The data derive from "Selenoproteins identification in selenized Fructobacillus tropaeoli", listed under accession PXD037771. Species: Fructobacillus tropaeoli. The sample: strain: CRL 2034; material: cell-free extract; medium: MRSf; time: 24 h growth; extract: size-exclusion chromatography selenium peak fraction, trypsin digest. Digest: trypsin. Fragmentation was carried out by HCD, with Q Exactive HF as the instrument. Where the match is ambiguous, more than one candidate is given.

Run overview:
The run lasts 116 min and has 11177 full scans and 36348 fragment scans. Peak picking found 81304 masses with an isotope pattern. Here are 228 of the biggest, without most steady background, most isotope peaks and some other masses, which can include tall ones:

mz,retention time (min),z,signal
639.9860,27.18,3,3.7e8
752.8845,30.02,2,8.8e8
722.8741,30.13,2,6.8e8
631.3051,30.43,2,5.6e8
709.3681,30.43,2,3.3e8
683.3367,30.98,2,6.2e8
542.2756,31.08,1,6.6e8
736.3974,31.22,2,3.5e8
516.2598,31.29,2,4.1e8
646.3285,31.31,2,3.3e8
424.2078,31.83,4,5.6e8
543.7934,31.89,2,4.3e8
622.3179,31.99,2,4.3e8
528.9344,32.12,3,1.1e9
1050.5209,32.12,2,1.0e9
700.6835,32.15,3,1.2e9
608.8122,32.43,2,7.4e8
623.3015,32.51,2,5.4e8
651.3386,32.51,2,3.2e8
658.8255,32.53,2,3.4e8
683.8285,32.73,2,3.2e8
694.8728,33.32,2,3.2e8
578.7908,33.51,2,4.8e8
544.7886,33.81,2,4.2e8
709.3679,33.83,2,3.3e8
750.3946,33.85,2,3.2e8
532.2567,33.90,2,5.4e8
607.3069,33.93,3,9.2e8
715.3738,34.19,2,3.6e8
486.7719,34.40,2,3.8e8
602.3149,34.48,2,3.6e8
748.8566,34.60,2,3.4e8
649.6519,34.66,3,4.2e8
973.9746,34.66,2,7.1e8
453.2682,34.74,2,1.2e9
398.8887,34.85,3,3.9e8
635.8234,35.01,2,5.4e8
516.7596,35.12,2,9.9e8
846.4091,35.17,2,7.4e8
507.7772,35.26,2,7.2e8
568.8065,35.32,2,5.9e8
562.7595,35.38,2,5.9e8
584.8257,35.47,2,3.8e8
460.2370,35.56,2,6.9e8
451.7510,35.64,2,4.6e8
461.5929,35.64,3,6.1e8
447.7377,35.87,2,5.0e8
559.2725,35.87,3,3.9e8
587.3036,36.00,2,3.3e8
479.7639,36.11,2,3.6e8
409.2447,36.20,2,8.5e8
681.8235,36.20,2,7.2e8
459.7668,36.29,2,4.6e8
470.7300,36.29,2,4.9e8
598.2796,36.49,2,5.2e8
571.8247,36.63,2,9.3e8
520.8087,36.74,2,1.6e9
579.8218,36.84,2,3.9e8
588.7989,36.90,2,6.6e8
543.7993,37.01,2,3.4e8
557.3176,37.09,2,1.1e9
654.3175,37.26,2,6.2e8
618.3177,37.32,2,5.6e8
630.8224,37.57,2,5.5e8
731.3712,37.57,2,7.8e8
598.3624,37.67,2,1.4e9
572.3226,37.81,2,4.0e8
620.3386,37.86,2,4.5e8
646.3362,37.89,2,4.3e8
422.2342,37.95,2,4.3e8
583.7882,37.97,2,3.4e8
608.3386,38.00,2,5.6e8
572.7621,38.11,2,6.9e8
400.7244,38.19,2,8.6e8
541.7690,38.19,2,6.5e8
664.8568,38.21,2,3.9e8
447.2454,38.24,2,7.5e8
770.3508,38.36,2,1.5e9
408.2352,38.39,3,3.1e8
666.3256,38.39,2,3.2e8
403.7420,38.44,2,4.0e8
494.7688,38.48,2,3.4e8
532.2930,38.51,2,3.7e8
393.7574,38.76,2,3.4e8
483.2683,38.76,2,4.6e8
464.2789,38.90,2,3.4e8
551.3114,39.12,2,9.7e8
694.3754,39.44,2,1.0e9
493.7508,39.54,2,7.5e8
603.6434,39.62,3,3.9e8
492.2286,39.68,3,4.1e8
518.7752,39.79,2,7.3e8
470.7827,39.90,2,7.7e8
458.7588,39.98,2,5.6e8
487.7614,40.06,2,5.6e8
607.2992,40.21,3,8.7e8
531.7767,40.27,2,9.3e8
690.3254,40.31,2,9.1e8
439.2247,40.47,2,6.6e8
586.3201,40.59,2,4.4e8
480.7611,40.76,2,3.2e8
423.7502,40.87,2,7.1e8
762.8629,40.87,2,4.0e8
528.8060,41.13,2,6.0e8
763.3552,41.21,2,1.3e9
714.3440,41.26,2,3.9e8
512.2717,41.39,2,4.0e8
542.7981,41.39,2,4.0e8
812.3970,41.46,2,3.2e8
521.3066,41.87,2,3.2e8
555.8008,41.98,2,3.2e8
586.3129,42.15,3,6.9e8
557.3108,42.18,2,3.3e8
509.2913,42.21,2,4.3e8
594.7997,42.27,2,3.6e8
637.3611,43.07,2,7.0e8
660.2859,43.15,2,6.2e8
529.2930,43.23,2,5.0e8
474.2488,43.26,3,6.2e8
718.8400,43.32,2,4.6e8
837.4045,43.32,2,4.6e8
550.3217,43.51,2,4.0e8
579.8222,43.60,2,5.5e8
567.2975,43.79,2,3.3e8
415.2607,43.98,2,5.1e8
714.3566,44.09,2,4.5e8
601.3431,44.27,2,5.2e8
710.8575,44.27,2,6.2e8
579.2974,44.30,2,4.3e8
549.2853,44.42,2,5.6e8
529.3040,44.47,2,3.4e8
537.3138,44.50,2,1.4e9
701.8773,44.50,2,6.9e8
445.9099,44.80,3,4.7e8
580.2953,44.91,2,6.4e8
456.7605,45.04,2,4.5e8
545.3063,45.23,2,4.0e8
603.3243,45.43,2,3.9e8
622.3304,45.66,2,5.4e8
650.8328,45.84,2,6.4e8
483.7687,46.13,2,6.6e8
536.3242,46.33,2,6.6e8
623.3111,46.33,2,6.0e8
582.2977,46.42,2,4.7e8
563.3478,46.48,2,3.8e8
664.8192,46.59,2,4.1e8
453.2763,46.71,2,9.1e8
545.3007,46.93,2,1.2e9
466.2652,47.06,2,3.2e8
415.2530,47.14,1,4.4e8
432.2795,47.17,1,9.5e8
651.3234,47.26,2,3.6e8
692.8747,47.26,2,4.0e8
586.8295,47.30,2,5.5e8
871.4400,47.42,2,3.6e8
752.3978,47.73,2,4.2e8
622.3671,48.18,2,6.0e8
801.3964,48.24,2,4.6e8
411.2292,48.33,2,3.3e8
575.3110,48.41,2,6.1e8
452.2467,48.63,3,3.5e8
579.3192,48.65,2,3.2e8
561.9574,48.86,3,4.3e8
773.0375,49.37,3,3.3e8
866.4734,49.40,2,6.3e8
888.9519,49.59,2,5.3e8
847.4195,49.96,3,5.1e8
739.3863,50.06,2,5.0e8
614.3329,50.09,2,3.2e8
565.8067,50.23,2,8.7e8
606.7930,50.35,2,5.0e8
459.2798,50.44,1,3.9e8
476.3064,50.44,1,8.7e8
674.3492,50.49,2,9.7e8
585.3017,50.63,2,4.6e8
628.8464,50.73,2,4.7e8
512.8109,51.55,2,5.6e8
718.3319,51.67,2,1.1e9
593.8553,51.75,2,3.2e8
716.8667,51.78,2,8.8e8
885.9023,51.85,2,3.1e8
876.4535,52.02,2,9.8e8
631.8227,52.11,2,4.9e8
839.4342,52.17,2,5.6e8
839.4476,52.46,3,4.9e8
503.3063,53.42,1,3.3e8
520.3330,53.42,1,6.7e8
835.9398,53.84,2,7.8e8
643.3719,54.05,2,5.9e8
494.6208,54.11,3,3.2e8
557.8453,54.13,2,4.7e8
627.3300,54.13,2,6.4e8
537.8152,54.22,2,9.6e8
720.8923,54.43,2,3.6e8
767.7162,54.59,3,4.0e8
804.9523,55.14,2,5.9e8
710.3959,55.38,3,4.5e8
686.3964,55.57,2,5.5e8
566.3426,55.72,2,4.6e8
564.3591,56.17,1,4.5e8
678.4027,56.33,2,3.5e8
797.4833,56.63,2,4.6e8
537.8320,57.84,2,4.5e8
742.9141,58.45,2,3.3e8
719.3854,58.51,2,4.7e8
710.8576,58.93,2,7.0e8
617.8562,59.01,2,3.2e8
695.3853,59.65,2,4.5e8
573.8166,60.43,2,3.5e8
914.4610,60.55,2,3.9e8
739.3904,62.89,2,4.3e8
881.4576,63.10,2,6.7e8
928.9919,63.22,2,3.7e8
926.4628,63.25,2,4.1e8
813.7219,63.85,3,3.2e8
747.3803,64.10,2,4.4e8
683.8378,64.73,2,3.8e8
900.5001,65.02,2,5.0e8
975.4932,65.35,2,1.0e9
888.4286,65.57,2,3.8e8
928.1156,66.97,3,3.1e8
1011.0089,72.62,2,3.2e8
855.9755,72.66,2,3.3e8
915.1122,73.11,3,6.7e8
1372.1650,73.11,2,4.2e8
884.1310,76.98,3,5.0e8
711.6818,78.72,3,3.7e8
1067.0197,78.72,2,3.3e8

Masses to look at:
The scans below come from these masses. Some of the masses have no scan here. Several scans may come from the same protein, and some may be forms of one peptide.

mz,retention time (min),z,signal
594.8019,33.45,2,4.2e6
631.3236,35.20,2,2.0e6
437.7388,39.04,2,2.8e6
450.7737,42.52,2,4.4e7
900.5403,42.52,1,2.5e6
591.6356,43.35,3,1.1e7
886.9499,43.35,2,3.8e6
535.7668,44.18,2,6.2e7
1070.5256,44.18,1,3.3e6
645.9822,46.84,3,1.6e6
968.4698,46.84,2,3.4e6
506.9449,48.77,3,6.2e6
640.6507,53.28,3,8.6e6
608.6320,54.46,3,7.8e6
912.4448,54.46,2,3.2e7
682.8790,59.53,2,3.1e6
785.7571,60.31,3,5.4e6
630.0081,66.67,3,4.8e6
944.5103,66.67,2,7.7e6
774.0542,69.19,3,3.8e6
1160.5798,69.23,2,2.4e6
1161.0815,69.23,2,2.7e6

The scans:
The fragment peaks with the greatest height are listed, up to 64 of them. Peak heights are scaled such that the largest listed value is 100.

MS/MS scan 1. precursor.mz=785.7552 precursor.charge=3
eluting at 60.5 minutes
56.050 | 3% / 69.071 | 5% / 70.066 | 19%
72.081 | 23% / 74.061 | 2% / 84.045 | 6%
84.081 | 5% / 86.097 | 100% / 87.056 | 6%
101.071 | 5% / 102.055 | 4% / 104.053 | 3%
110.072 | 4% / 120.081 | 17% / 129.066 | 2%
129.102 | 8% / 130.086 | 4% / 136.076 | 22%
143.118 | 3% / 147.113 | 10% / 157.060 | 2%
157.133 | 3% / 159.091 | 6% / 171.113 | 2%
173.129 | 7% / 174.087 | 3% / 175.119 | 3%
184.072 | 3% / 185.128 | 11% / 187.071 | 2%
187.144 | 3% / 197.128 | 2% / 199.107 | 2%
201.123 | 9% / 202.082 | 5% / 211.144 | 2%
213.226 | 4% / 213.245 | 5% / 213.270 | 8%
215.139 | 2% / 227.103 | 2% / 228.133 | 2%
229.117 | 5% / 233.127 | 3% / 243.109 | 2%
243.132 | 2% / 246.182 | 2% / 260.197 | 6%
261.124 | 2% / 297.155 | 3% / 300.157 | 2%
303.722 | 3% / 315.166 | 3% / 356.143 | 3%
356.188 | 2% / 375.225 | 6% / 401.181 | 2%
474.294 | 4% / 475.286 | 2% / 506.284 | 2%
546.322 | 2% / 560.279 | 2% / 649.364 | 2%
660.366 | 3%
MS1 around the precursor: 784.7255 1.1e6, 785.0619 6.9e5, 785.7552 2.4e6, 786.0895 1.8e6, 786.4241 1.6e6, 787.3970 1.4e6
Annotated peaks: 70.066: imm P | 72.081: imm V | 74.061: y1++ | 84.081: imm K-NH3 | 86.097: imm L/I | 87.056: imm N | 110.072: imm H | 129.102: y1-H2O | 130.086: y1-NH3 | 136.076: imm Y | 143.118: internal IG-CO | 147.113: y1 | 159.091: imm W | 171.113: internal IG | 173.129: internal SI-CO | 174.087: internal NS-CO | 184.072: internal NS-H2O | 187.144: internal LT-CO | 197.128: internal LT-H2O | 201.123: internal SI | 202.082: internal NS | 211.144: internal PL | 215.139: internal LT | 228.133: internal IN | 229.117: internal DI | 233.127: a2 | 260.197: y2 | 261.124: b2 | 297.155: internal VNT-H2O | 315.166: internal VNT | 375.225: y3 | 401.181: internal WVD | 474.294: y4 | 660.366: y5
Call: YPLTHVNTINSIGNGLWVDIK at M+1
Assignment confidence: toss-up
Other contenders: none close

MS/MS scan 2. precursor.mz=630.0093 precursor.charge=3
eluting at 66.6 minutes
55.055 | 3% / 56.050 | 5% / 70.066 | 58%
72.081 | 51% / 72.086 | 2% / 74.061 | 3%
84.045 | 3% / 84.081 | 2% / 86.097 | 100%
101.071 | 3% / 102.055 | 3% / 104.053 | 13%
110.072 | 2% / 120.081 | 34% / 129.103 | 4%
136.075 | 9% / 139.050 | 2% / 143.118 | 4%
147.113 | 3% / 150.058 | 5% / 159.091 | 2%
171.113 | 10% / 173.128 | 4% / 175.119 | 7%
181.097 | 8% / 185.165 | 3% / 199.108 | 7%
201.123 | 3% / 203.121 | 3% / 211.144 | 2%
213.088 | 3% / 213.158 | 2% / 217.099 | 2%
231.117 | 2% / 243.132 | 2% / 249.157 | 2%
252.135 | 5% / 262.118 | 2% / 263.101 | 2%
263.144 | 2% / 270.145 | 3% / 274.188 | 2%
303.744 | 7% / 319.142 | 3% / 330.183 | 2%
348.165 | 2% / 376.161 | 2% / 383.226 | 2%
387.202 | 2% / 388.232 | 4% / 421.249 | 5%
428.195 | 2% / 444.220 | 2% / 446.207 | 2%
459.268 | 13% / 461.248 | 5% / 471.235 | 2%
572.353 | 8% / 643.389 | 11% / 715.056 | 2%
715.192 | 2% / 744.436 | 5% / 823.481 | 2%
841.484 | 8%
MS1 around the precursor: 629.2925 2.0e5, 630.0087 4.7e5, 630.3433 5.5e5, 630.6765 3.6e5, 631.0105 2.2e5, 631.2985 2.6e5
Annotated peaks: 70.066: imm P | 72.081: imm V | 74.061: imm T | 86.097: imm L/I | 104.053: imm M | 120.081: imm F | 143.118: internal GL-CO | 171.113: internal GL | 175.119: y1 | 181.097: internal PT-H2O | 185.165: internal VL-CO | 199.108: internal PT | 203.121: internal MV-CO | 211.144: internal LP | 213.158: internal VL | 231.117: internal MV | 252.135: internal PTA-H2O | 262.118: b3 | 270.145: internal PTA | 274.188: y2 | 319.142: b4 | 348.165: a5 | 376.161: b5 | 383.226: internal LPTA | 388.232: y3 | 421.249: y8++ | 459.268: y4 | 471.235: b6-H2O | 572.353: y5 | 643.389: y6 | 744.436: y7 | 823.481: y8-H2O | 841.484: y8
Call: GGFGGLGGTMVLPTALANVR
Assignment confidence: near certain
Other contenders: none close

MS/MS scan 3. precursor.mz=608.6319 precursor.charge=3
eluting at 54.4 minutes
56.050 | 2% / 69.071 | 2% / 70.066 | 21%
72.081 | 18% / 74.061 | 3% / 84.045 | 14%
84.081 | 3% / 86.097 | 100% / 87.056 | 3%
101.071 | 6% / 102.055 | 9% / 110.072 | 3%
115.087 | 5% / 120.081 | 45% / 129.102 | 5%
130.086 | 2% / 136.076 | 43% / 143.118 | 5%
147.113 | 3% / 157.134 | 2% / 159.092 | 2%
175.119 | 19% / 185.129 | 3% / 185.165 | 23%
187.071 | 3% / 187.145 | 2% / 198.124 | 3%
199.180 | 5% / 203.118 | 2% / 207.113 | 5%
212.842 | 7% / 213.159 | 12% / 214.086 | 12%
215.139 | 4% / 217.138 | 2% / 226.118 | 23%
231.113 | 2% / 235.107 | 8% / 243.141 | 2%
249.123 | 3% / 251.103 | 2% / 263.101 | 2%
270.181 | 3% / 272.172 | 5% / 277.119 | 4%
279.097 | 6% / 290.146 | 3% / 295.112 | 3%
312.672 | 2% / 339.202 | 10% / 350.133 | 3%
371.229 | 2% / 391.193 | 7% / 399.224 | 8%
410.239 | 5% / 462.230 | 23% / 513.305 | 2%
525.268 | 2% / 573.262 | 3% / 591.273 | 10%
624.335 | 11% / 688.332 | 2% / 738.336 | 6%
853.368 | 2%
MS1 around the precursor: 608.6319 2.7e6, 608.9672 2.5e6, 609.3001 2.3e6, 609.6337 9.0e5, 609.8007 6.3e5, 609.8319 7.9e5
Annotated peaks: 70.066: imm P | 72.081: imm V | 74.061: imm T | 84.045: imm E-H2O | 86.097: imm L/I | 101.071: imm Q | 102.055: imm E | 120.081: imm F | 136.076: imm Y | 157.134: internal LA-CO | 175.119: y1 | 185.129: internal LA | 185.165: a2 | 187.071: internal GE | 198.124: internal PQ-CO | 207.113: internal AY-CO | 213.159: b2 | 226.118: internal PQ | 235.107: internal AY | 249.123: internal FE-CO | 251.103: internal YD-CO | 263.101: internal DF | 270.181: b3 | 277.119: internal FE | 279.097: internal YD | 290.146: y2 | 339.202: internal PQL | 350.133: internal AYD | 371.229: a4 | 391.193: y3 | 399.224: b4 | 410.239: internal PQLA | 462.230: y4 | 573.262: y5-H2O | 591.273: y5 | 624.335: b6 | 688.332: internal PQLAYD | 738.336: y6 | 853.368: y7
Call: IVGEPQLAYDFEATDR
Assignment confidence: near certain
Other contenders: none close

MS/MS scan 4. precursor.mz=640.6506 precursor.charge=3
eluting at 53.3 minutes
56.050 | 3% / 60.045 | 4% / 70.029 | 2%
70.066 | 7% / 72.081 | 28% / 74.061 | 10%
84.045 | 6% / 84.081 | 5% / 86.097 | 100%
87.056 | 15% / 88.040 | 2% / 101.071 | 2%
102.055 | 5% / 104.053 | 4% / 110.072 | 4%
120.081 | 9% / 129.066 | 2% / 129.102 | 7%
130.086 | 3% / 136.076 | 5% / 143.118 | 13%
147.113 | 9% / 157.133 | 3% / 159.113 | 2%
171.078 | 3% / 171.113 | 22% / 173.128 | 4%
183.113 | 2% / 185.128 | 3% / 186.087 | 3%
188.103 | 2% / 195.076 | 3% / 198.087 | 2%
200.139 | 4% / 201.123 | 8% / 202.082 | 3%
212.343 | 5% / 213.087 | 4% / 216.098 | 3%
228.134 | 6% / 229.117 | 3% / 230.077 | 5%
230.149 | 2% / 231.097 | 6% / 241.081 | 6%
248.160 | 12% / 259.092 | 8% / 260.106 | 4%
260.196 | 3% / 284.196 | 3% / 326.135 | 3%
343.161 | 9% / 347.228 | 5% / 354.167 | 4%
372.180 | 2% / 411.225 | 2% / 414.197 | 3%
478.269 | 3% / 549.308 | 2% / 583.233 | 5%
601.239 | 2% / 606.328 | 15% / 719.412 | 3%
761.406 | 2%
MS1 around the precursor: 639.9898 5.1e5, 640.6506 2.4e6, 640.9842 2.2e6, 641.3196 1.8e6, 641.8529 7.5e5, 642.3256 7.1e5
Annotated peaks: 60.045: imm S | 72.081: imm V | 74.061: y1++ | 84.045: imm E-H2O | 84.081: imm K-NH3 | 86.097: imm L/I | 87.056: imm N | 88.040: imm D | 101.071: internal GA-CO | 102.055: a1 | 104.053: imm M | 129.066: internal GA | 129.102: y1-H2O | 130.086: y1-NH3 | 143.118: internal LG-CO | 147.113: y1 | 157.133: internal LA-CO | 171.113: internal LG | 173.128: internal VT-CO | 183.113: internal VT-H2O | 185.128: internal LA | 186.087: internal AN | 188.103: internal NT-CO | 198.087: internal NT-H2O | 200.139: internal LN-CO | 201.123: internal VT | 202.082: internal SN | 216.098: internal NT | 228.134: internal LN | 229.117: internal DL | 230.077: internal ND | 230.149: y2-H2O | 231.097: a2 | 241.081: b2-H2O | 248.160: y2 | 259.092: b2 | 260.106: internal GAM | 343.161: internal LND | 347.228: y3 | 354.167: b3-H2O | 372.180: b3 | 414.197: internal NDLA | 478.269: y4 | 549.308: y5 | 583.233: b5-H2O | 606.328: y6 | 719.412: y7
Call: EELNDLANTSNLGAMVTK
Assignment confidence: near certain
Other contenders: none close

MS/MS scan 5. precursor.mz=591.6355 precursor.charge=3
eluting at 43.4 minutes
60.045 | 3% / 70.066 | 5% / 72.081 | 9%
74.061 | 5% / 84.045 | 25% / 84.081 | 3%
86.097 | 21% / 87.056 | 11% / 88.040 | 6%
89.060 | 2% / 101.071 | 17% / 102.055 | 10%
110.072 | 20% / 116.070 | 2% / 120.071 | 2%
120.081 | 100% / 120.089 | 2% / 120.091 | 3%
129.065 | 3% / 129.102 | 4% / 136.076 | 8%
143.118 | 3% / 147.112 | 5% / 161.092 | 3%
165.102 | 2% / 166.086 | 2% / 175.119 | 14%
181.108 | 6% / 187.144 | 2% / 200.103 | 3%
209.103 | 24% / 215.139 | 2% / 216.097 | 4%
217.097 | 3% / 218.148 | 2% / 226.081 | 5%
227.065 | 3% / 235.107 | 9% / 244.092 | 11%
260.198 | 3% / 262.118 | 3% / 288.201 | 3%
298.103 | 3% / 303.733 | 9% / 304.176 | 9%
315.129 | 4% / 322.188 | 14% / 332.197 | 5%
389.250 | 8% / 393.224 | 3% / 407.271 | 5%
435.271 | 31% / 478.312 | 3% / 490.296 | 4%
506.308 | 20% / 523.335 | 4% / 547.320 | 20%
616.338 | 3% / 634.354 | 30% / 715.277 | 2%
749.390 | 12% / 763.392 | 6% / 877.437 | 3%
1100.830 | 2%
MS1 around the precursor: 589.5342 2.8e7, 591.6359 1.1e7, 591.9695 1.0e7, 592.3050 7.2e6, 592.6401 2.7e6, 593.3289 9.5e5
Annotated peaks: 60.045: imm S | 74.061: imm T | 84.045: imm E-H2O | 86.097: imm L/I | 87.056: imm N | 88.040: imm D | 101.071: imm Q | 102.055: imm E | 110.072: imm H | 120.081: imm F | 175.119: y1 | 181.108: a2 | 187.144: internal TI-CO | 200.103: internal AQ | 209.103: b2 | 215.139: internal TI | 216.097: internal QD-CO | 244.092: internal QD | 262.118: internal FN | 288.201: y2 | 304.176: b3-H2O | 315.129: internal AQD | 322.188: b3 | 389.250: y3 | 435.271: b4 | 478.312: a5 | 490.296: y4 | 506.308: b5 | 547.320: y5 | 616.338: y6-H2O | 634.354: y6 | 749.390: b7 | 763.392: y7 | 877.437: y8
Call: HALLAQDFNESGTTIR
Assignment confidence: near certain
Other contenders: none close

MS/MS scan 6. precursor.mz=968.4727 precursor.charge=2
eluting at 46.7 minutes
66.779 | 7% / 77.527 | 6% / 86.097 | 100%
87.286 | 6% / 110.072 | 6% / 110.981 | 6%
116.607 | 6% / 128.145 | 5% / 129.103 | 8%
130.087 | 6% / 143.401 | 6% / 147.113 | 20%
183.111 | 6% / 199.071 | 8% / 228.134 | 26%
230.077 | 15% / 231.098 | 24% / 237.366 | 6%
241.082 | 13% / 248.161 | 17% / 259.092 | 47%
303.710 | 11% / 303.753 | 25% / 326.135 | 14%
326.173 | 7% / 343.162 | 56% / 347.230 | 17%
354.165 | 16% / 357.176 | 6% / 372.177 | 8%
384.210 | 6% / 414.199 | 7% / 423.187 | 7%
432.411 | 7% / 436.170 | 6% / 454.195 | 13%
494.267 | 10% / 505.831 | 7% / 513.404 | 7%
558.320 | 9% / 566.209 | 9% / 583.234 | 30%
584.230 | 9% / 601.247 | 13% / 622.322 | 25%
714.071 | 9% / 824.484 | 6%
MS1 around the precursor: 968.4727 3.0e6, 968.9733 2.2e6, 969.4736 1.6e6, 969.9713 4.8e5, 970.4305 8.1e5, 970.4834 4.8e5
Compared with scan 4, the neutral mass is about 16.00 Da heavier. The peaks in common include that scan's b2, b3, y1, y2 and y3. Moved by the same mass: that scan's y4 to 494.267, y6 to 622.322.
Annotated peaks: 86.097: imm L/I | 129.103: y1-H2O | 130.087: y1-NH3 | 147.113: y1 | 228.134: internal LN | 230.077: internal ND | 231.098: a2 | 241.082: b2-H2O | 248.161: y2 | 259.092: b2 | 343.162: internal LND | 347.230: y3 | 354.165: b3-H2O | 357.176: internal ELN | 372.177: b3 | 414.199: internal NDLA | 494.267: y4 | 583.234: b5-H2O | 601.247: b5 | 622.322: y6
Call: EELNDLANTSNLGAM[Oxidation]VTK
Assignment confidence: very likely
Other contenders: none close

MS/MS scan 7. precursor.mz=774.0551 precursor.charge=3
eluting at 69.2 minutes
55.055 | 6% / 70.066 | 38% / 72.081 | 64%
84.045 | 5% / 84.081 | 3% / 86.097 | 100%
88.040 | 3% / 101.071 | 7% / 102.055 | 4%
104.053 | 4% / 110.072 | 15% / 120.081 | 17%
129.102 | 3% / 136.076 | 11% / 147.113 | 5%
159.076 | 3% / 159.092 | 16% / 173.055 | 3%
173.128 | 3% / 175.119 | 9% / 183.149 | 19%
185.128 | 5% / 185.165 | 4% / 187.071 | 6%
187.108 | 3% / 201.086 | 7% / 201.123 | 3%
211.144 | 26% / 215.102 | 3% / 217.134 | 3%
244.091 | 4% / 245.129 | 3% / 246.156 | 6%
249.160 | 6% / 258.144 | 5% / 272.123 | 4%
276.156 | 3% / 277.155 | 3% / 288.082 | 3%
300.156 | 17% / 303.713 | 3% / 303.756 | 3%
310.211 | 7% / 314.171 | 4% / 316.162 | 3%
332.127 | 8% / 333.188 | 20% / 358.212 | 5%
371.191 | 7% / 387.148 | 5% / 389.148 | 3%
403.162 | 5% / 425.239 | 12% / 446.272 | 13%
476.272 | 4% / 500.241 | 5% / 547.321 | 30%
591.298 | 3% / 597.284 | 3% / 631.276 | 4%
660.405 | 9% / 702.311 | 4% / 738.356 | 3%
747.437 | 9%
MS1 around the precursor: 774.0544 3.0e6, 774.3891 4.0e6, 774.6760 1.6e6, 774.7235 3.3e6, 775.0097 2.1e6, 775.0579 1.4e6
Annotated peaks: 70.066: imm P | 72.081: imm V | 84.045: imm E-H2O | 86.097: imm L/I | 88.040: imm D | 101.071: imm Q | 102.055: imm E | 104.053: imm M | 120.081: imm F | 159.076: a2 | 173.055: internal DG | 173.128: internal SI-CO | 175.119: y1 | 183.149: internal PL-CO | 185.128: internal IA | 187.071: b2 | 187.108: internal VD-CO | 201.086: internal AE | 201.123: internal SI | 211.144: internal PL | 215.102: internal VD | 217.134: internal FP-CO | 244.091: internal DQ | 245.129: internal FP | 246.156: y2 | 272.123: internal VDG | 288.082: internal DGD | 300.156: b3 | 310.211: internal PLV | 314.171: internal IAE | 316.162: y3-NH3 | 332.127: internal AEM | 333.188: y3 | 358.212: internal FPL | 371.191: b4 | 387.148: internal VDGD | 403.162: internal AEMA | 425.239: internal PLVD | 446.272: y4 | 500.241: b5 | 547.321: y5 | 597.284: internal PLVDGD | 631.276: b6 | 660.405: y6 | 702.311: b7 | 747.437: y7
Call: ADIAEMAFPLVDGDQSITISAR
Assignment confidence: near certain
Other contenders: none close

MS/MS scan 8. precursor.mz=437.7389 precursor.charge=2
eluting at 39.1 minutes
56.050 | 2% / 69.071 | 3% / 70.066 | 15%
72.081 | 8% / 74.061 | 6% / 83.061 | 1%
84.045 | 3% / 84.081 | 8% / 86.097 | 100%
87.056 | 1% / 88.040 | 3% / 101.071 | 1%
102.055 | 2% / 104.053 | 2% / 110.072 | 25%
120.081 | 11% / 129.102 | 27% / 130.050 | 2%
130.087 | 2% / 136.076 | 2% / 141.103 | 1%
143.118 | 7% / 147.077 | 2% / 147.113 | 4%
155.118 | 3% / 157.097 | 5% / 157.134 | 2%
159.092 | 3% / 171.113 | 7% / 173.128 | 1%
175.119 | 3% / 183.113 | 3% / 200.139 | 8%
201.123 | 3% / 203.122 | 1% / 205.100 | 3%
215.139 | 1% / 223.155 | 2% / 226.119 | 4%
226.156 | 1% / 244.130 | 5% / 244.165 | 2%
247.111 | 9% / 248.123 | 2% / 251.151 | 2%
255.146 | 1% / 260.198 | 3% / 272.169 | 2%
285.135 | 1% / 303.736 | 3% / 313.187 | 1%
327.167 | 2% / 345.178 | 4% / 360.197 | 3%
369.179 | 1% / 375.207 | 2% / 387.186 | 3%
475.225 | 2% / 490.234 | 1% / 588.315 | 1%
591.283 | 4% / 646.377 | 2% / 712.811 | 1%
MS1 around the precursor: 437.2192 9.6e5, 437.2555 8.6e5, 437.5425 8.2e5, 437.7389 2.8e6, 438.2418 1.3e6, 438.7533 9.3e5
Annotated peaks: 70.066: imm P | 74.061: imm T | 84.081: imm K-NH3 | 86.097: imm L/I | 88.040: imm D | 104.053: imm M | 143.118: a2 | 171.113: b2 | 215.139: internal IT | 226.156: internal KP | 244.130: internal DK | 247.111: y2 | 327.167: internal TDK-H2O | 345.178: internal TDK | 375.207: y3 | 387.186: internal GITD | 490.234: y4 | 591.283: y5
Call: LGITDKPM
Assignment confidence: likely
Other contenders: none close

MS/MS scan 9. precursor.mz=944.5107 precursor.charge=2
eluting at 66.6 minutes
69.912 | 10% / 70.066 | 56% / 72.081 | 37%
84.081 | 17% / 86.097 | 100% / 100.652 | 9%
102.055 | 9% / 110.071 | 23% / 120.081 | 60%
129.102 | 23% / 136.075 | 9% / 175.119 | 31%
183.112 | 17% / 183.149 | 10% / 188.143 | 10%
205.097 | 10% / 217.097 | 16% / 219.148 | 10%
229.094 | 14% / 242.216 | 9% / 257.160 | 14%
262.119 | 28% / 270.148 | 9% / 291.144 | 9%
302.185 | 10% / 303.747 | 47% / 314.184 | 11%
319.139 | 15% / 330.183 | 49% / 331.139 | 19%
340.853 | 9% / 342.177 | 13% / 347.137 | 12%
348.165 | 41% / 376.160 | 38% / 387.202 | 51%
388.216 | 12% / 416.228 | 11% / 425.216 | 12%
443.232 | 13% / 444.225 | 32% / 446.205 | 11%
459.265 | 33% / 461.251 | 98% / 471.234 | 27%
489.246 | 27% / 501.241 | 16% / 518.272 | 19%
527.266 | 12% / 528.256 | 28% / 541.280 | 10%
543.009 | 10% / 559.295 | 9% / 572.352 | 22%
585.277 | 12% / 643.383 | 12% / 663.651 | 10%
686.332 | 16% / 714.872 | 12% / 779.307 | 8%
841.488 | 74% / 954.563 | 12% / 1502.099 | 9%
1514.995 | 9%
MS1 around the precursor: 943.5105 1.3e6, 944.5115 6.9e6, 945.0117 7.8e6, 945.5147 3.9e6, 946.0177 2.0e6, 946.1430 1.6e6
Same neutral mass as scan 2, at another charge and at about the same time. Recurring here: scan 2's b3, b4, b5, y1, y4, y5, y6 and y8.
Annotated peaks: 70.066: imm P | 72.081: imm V | 86.097: imm L/I | 120.081: imm F | 175.119: y1 | 205.097: internal GF | 257.160: y2-NH3 | 262.119: b3 | 291.144: a4 | 319.139: b4 | 347.137: internal GGTM | 348.165: a5 | 376.160: b5 | 459.265: y4 | 461.251: a6 | 471.234: b6-H2O | 489.246: b6 | 528.256: b7-H2O | 572.352: y5 | 585.277: b8-H2O | 643.383: y6 | 686.332: b9-H2O | 841.488: y8 | 954.563: y9
Call: GGFGGLGGTMVLPTALANVR
Assignment confidence: near certain
Other contenders: none close

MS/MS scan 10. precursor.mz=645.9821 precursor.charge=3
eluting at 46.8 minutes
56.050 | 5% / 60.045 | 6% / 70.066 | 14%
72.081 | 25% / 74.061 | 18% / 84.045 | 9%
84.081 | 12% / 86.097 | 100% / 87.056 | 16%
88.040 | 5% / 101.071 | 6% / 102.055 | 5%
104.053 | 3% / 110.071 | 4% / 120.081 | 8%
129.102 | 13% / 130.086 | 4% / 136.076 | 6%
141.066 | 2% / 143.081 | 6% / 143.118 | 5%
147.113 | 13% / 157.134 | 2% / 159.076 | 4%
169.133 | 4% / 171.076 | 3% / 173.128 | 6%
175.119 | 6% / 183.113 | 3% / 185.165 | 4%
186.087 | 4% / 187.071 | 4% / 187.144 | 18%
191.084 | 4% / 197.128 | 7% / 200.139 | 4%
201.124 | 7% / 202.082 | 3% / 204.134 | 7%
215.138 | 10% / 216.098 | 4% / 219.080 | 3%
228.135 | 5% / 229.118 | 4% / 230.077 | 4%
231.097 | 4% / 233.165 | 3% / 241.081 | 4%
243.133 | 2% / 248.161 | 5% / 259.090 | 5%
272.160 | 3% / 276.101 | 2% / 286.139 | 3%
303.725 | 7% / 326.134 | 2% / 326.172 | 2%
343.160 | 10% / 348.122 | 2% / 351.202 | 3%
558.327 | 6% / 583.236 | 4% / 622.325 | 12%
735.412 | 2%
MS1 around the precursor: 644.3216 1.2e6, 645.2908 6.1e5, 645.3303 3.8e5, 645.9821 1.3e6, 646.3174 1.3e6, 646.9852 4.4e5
Same neutral mass as scan 6, at another charge and at about the same time. Recurring here: that scan's b2, y1, y2 and y6.
Annotated peaks: 60.045: imm S | 72.081: imm V | 74.061: y1++ | 84.045: imm E-H2O | 84.081: imm K-NH3 | 86.097: imm L/I | 87.056: imm N | 88.040: imm D | 102.055: a1 | 104.053: imm M | 129.102: y1-H2O | 130.086: y1-NH3 | 147.113: y1 | 173.128: internal VT-CO | 183.113: internal VT-H2O | 186.087: internal AN | 191.084: internal AM[Oxidation]-CO | 200.139: internal LN-CO | 201.124: internal VT | 202.082: internal SN | 215.138: internal EL-CO | 216.098: internal NT | 219.080: internal AM[Oxidation] | 228.135: internal LN | 229.118: internal DL | 230.077: internal ND | 231.097: a2 | 241.081: b2-H2O | 243.133: internal EL | 248.161: y2 | 259.090: b2 | 276.101: internal GAM[Oxidation] | 343.160: internal LND | 558.327: y6-CH4SO | 583.236: b5-H2O | 622.325: y6 | 735.412: y7
Call: EELNDLANTSNLGAM[Oxidation]VTK
Assignment confidence: very likely
Other contenders: none close

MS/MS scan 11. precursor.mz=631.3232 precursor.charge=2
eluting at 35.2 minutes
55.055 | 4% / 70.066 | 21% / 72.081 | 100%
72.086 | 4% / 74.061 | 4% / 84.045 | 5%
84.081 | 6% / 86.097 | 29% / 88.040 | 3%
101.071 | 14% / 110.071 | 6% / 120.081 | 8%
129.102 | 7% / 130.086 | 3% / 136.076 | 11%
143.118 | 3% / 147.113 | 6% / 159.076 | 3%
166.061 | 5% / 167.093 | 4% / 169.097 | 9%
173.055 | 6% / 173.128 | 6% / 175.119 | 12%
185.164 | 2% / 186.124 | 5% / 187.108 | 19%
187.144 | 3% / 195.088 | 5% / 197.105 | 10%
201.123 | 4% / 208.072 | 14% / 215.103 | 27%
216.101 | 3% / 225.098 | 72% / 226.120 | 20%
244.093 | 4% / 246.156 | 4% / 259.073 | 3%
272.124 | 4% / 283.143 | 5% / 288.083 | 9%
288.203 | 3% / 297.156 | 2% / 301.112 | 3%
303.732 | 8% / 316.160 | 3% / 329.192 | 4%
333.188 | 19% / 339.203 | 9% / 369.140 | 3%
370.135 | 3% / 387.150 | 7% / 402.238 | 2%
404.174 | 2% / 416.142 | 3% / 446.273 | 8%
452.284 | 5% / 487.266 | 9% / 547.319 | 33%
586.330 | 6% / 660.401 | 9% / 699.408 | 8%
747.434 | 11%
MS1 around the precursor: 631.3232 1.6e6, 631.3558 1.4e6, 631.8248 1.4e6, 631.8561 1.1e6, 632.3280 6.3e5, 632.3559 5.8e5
Relative to scan 7, the neutral mass is about 1058.51 Da lighter. Recurring here: that scan's y1, y2, y3, y4, y5, y6 and y7.
Annotated peaks: 72.081: imm V | 74.061: imm T | 84.045: imm Q-NH3 | 86.097: imm L/I | 88.040: imm D | 101.071: imm Q | 159.076: internal SA | 173.055: internal DG | 173.128: internal SI-CO | 175.119: y1 | 187.108: a2 | 201.123: internal SI | 215.103: b2 | 244.093: internal DQ | 246.156: y2 | 272.124: b3 | 288.083: internal DGD | 301.112: internal GDQ | 316.160: y3-NH3 | 333.188: y3 | 369.140: b4-H2O | 387.150: b4 | 416.142: internal DGDQ | 446.273: y4 | 547.319: y5 | 660.401: y6 | 747.434: y7
Call: VDGDQSITISAR
Assignment confidence: near certain
Other contenders: none close

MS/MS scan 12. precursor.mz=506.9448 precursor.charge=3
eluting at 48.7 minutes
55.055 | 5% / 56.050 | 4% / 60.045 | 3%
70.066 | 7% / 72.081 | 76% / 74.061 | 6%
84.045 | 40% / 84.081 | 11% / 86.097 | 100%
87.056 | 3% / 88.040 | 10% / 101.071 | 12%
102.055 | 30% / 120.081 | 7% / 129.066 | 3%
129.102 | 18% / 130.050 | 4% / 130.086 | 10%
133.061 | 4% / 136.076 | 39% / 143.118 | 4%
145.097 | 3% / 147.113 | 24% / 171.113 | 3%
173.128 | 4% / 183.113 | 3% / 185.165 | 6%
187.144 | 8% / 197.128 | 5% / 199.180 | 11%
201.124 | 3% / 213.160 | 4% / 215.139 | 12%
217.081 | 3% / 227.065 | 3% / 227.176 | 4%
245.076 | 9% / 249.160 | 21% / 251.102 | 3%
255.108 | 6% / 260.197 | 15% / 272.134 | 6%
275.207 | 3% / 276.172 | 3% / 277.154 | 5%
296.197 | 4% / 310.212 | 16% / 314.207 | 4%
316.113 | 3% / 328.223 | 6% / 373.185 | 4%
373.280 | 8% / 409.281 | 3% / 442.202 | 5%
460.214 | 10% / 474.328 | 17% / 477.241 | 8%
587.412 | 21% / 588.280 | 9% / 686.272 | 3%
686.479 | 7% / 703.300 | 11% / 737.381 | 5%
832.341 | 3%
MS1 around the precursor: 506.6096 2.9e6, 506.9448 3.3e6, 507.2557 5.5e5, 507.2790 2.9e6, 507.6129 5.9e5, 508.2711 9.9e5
Annotated peaks: 60.045: imm S | 72.081: imm V | 74.061: y1++ | 84.045: imm E-H2O | 84.081: imm K-NH3 | 86.097: imm L/I | 88.040: a1 | 101.071: imm Q | 102.055: imm E | 129.102: y1-H2O | 130.086: y1-NH3 | 147.113: y1 | 185.165: internal VL-CO | 187.144: y3++ | 197.128: internal LT-H2O | 199.180: internal LI-CO | 213.160: internal VL | 215.139: internal LT | 217.081: internal DE-CO | 227.065: internal DE-H2O | 227.176: internal LI | 245.076: internal DE | 255.108: b2-NH3 | 260.197: y2 | 272.134: b2 | 296.197: internal VLT-H2O | 310.212: internal LTL-H2O | 314.207: internal VLT | 328.223: internal LTL | 373.185: b3 | 373.280: y3 | 442.202: b4-H2O | 460.214: b4 | 474.328: y4 | 587.412: y5 | 686.272: b6-NH3 | 686.479: y6 | 703.300: b6 | 832.341: b7
Call: DRTSQDEVLTLIK at M+1
Assignment confidence: near certain
Other contenders: none close

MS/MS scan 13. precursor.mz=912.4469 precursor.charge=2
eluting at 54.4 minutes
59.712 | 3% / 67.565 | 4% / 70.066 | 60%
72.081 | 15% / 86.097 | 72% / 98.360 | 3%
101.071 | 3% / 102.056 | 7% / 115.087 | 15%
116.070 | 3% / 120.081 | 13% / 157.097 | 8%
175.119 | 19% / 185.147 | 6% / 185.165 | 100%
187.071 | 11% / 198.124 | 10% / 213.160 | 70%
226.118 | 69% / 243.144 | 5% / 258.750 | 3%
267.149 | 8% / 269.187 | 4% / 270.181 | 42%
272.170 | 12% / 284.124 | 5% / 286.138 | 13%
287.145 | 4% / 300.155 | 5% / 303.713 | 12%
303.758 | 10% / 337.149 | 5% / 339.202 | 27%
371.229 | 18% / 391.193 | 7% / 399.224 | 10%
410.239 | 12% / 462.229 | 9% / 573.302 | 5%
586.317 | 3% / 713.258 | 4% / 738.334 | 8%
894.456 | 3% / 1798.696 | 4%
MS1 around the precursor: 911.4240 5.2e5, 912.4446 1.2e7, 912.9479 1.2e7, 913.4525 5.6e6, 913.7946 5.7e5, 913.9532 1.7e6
The same neutral mass as scan 3, at another charge and at about the same time. The peaks in common include scan 3's b2, b3, b4, y1, y3, y4 and y6.
Annotated peaks: 70.066: imm P | 72.081: imm V | 86.097: imm L/I | 101.071: imm Q | 102.056: imm E | 120.081: imm F | 157.097: internal VG | 175.119: y1 | 185.165: a2 | 187.071: internal GE | 198.124: internal PQ-CO | 213.160: b2 | 226.118: internal PQ | 270.181: b3 | 284.124: internal GEP | 286.138: internal VGE | 339.202: internal PQL | 371.229: a4 | 391.193: y3 | 399.224: b4 | 410.239: internal PQLA | 462.229: y4 | 573.302: internal PQLAY | 738.334: y6
Call: IVGEPQLAYDFEATDR
Assignment confidence: toss-up
Other contenders: none close

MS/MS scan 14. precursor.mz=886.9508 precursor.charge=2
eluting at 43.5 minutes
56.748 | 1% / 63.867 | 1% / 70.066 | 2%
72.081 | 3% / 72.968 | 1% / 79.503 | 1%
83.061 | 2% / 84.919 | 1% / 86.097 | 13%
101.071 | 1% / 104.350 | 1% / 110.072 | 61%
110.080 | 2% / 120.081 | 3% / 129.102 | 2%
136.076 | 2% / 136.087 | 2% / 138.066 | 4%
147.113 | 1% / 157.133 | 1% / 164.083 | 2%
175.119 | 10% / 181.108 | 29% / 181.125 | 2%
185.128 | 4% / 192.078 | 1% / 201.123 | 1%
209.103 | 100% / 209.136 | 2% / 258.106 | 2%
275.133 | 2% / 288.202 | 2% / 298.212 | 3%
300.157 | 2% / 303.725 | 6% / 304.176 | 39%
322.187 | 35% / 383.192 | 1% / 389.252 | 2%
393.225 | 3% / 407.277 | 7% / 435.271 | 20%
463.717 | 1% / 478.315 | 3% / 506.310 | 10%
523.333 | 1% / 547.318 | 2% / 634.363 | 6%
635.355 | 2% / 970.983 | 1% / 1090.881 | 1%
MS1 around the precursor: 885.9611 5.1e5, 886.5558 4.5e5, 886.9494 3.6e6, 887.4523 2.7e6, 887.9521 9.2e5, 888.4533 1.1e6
Same neutral mass as scan 5, in a different charge state and at about the same time. Recurring here: scan 5's b2, b3, b4, b5, y1, y2, y3 and y5.
Annotated peaks: 86.097: imm L/I | 101.071: imm Q | 110.072: imm H | 120.081: imm F | 157.133: internal AL-CO | 175.119: y1 | 181.108: a2 | 185.128: internal AL | 209.103: b2 | 288.202: y2 | 298.212: internal ALL | 304.176: b3-H2O | 322.187: b3 | 389.252: y3 | 407.277: a4 | 435.271: b4 | 478.315: a5 | 506.310: b5 | 547.318: y5 | 634.363: b6
Call: HALLAQDFNESGTTIR
Assignment confidence: near certain
Other contenders: none close

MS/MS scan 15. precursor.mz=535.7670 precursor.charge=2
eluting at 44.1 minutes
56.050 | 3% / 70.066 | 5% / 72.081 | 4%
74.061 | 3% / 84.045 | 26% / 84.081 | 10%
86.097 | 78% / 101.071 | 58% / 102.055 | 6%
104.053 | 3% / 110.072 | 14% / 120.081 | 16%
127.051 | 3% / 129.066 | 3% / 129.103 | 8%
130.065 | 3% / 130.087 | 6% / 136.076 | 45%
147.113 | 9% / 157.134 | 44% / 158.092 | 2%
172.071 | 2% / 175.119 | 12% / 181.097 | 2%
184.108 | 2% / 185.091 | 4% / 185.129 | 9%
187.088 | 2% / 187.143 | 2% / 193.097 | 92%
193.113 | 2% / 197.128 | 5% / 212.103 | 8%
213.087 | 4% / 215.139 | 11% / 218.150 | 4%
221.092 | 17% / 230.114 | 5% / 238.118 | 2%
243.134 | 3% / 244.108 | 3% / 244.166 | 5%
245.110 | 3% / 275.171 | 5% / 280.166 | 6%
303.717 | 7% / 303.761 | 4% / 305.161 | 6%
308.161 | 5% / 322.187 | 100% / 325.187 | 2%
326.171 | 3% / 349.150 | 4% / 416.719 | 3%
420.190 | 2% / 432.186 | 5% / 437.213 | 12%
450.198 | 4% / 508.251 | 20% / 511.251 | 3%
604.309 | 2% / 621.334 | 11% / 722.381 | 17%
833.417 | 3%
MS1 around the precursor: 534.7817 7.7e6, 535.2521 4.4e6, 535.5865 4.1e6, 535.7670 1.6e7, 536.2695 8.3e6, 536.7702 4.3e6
Annotated peaks: 74.061: imm T | 84.045: imm Q-NH3 | 86.097: imm L/I | 101.071: imm Q | 120.081: imm F | 136.076: imm Y | 157.134: internal LA-CO | 158.092: y1-NH3 | 175.119: y1 | 185.129: internal LA | 187.143: internal TL-CO | 193.097: a2 | 197.128: internal TL-H2O | 212.103: internal QT-H2O | 215.139: internal TL | 221.092: b2 | 230.114: internal QT | 305.161: y2-NH3 | 322.187: y2 | 349.150: b3 | 416.719: y7-H2O++ | 420.190: y3-NH3 | 432.186: b4-H2O | 437.213: y3 | 450.198: b4 | 508.251: y4 | 604.309: y5-NH3 | 621.334: y5 | 722.381: y6 | 833.417: y7-NH3
Call: GYQTLADFR
Assignment confidence: near certain
Other contenders: none close

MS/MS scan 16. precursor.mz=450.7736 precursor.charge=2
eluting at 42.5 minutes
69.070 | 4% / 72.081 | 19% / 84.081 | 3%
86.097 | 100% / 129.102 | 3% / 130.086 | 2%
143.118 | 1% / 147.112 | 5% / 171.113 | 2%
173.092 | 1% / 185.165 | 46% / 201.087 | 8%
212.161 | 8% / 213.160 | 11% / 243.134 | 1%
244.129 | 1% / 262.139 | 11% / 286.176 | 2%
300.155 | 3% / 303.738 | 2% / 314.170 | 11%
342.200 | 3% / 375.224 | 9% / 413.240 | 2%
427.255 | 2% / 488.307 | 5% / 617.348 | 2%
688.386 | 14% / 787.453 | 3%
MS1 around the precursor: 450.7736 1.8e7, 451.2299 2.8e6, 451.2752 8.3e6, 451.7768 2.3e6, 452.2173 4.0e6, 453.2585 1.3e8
Annotated peaks: 72.081: imm V | 84.081: imm K-NH3 | 86.097: imm L/I | 129.102: y1-H2O | 130.086: y1-NH3 | 143.118: internal VA-CO | 147.112: y1 | 171.113: internal VA | 173.092: internal AE-CO | 185.165: a2 | 201.087: internal AE | 213.160: b2 | 243.134: internal EI | 244.129: y2-H2O | 262.139: y2 | 300.155: internal VAE | 314.170: internal AEI | 342.200: internal ILD | 375.224: y3 | 413.240: b4 | 427.255: internal AEIL | 488.307: y4 | 617.348: y5 | 688.386: y6 | 787.453: y7
Call: IVAEILDK
Assignment confidence: near certain
Other contenders: none close

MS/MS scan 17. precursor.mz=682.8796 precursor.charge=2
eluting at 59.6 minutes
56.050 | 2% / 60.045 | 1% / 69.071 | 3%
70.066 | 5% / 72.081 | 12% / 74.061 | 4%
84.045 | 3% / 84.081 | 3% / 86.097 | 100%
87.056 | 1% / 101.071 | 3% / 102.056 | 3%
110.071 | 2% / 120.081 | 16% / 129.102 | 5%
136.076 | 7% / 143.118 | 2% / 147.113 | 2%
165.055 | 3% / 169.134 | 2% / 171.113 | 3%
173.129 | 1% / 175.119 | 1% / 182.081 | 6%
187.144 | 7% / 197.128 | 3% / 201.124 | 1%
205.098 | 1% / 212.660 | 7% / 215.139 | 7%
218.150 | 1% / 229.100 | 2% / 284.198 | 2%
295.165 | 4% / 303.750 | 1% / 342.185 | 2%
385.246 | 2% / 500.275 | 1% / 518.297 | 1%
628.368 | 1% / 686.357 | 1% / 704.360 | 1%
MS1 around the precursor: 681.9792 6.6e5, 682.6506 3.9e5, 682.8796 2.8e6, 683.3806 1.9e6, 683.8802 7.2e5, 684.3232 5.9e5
Annotated peaks: 70.066: imm P | 74.061: imm T | 84.081: imm K-NH3 | 86.097: imm L/I | 136.076: imm Y | 143.118: a2 | 171.113: b2 | 182.081: y1 | 187.144: internal IT-CO | 197.128: internal IT-H2O | 215.139: internal IT | 229.100: internal PM | 284.198: b3 | 295.165: y2 | 342.185: internal PMI | 385.246: b4 | 500.275: b5 | 628.368: b6
Call: LGITDKPMITIY
Assignment confidence: likely
Other contenders: none close

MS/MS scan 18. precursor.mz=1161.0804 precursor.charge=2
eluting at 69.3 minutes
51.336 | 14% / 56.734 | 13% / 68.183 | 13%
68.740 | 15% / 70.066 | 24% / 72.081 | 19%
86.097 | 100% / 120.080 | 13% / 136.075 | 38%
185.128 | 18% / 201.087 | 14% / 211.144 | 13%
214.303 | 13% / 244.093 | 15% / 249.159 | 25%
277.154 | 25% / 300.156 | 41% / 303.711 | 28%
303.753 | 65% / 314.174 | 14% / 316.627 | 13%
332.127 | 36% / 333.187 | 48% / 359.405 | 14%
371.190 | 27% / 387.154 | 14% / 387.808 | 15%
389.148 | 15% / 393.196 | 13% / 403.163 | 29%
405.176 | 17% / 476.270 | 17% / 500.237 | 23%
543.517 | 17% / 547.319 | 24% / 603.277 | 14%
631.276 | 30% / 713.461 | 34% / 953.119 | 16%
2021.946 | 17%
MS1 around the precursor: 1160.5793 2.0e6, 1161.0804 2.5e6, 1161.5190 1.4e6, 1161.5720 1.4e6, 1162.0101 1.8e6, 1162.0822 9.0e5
Annotated peaks: 70.066: imm P | 72.081: imm V | 86.097: imm L/I | 120.080: imm F | 300.156: b3 | 314.174: internal IAE | 332.127: internal AEM | 333.187: y3 | 371.190: b4 | 387.154: internal VDGD | 403.163: internal AEMA | 500.237: b5 | 547.319: y5 | 603.277: a6 | 631.276: b6
Call: ADIAEMAFPLVDGDQSITISAR at M+1
Assignment confidence: likely
Other contenders: none close

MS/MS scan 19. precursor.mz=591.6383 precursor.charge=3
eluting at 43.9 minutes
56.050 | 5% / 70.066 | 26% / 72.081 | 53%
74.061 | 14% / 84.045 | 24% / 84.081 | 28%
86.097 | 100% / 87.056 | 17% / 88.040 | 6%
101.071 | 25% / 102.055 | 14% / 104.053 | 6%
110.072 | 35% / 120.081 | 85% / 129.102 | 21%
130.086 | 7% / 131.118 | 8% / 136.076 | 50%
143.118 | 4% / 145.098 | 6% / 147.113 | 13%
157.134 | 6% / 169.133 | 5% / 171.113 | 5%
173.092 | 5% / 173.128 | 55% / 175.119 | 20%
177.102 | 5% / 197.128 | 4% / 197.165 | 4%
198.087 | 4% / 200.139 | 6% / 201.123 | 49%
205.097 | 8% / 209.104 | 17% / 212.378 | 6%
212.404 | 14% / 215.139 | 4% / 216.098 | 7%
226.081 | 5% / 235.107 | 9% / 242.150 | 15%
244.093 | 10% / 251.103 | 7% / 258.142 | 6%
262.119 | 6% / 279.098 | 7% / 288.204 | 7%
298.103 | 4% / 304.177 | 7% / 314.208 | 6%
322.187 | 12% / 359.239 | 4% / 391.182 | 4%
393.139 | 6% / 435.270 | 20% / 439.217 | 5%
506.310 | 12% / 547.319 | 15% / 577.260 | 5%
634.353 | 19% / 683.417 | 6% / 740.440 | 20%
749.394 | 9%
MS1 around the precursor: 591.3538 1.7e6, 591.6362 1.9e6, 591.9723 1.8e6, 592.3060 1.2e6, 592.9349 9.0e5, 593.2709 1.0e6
Same neutral mass as scan 14, at another charge and at about the same time. The peaks in common include that scan's b2, b3, b4, b5, y1, y2 and y5.
Annotated peaks: 74.061: imm T | 84.045: imm E-H2O | 86.097: imm L/I | 87.056: imm N | 88.040: imm D | 101.071: imm Q | 102.055: imm E | 110.072: imm H | 120.081: imm F | 175.119: y1 | 209.104: b2 | 288.204: y2 | 304.177: b3-H2O | 322.187: b3 | 435.270: b4 | 439.217: y8++ | 506.310: b5 | 547.319: y5 | 634.353: y6 | 749.394: b7
Call: HALLAQDFNESGTTIR
Assignment confidence: near certain
Other contenders: none close
Probable second peptide in the scan: TVLQGPVQAIR, 2+, precursor 591.35. Ions: 201.123: b2 | 314.208: b3 | 359.239: y3 | 683.417: y6 | 740.440: y7

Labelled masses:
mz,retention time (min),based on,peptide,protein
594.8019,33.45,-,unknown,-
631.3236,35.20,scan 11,VDGDQSITISAR,hflX
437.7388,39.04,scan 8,LGITDKPM (uncertain),"hflX, if the peptide is right"
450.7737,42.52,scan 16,IVAEILDK,hflX
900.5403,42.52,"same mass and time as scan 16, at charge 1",IVAEILDK,hflX
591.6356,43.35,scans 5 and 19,HALLAQDFNESGTTIR,hflX
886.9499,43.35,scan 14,HALLAQDFNESGTTIR,hflX
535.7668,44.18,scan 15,GYQTLADFR,dihydroorotate oxidase (fumarate) (A0A3F3H2A1)
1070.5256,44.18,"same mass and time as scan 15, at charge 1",GYQTLADFR,dihydroorotate oxidase (fumarate) (A0A3F3H2A1)
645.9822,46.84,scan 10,EELNDLANTSNLGAM[Oxidation]VTK,dihydroorotate oxidase (fumarate) (A0A3F3H2A1)
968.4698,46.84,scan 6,EELNDLANTSNLGAM[Oxidation]VTK,dihydroorotate oxidase (fumarate) (A0A3F3H2A1)
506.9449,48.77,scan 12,DRTSQDEVLTLIK at M+1,hflX
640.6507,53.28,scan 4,EELNDLANTSNLGAMVTK,dihydroorotate oxidase (fumarate) (A0A3F3H2A1)
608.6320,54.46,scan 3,IVGEPQLAYDFEATDR,dihydroorotate oxidase (fumarate) (A0A3F3H2A1)
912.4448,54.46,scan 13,IVGEPQLAYDFEATDR (uncertain),"dihydroorotate oxidase (fumarate) (A0A3F3H2A1), if the peptide is right"
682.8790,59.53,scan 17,LGITDKPMITIY (uncertain),"hflX, if the peptide is right"
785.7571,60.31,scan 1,YPLTHVNTINSIGNGLWVDIK at M+1 (uncertain),"dihydroorotate oxidase (fumarate) (A0A3F3H2A1), if the peptide is right"
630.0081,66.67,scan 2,GGFGGLGGTMVLPTALANVR,dihydroorotate oxidase (fumarate) (A0A3F3H2A1)
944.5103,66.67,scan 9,GGFGGLGGTMVLPTALANVR,dihydroorotate oxidase (fumarate) (A0A3F3H2A1)
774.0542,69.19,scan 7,ADIAEMAFPLVDGDQSITISAR,hflX
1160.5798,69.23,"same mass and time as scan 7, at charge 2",ADIAEMAFPLVDGDQSITISAR,hflX
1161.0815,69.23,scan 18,ADIAEMAFPLVDGDQSITISAR at M+1 (uncertain),"hflX, if the peptide is right"

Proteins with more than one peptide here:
- Scans 2, 3, 4, 6, 9, 10 and 15: 4 peptides of dihydroorotate oxidase (fumarate) (FTRO_0030770, A0A3F3H2A1). These scans cover residues 31-48, 133-148, 214-233 and 297-305 of its 311 residues. Scans 1 and 13 may belong here too.
- Scans 5, 7, 11, 12, 14, 16 and 19: 5 peptides of GTPase HflX (hflX, A0A3F3H2F8). These scans cover residues 341-375 and 396-419 of its 435 residues. Scans 8, 17 and 18 may belong here too.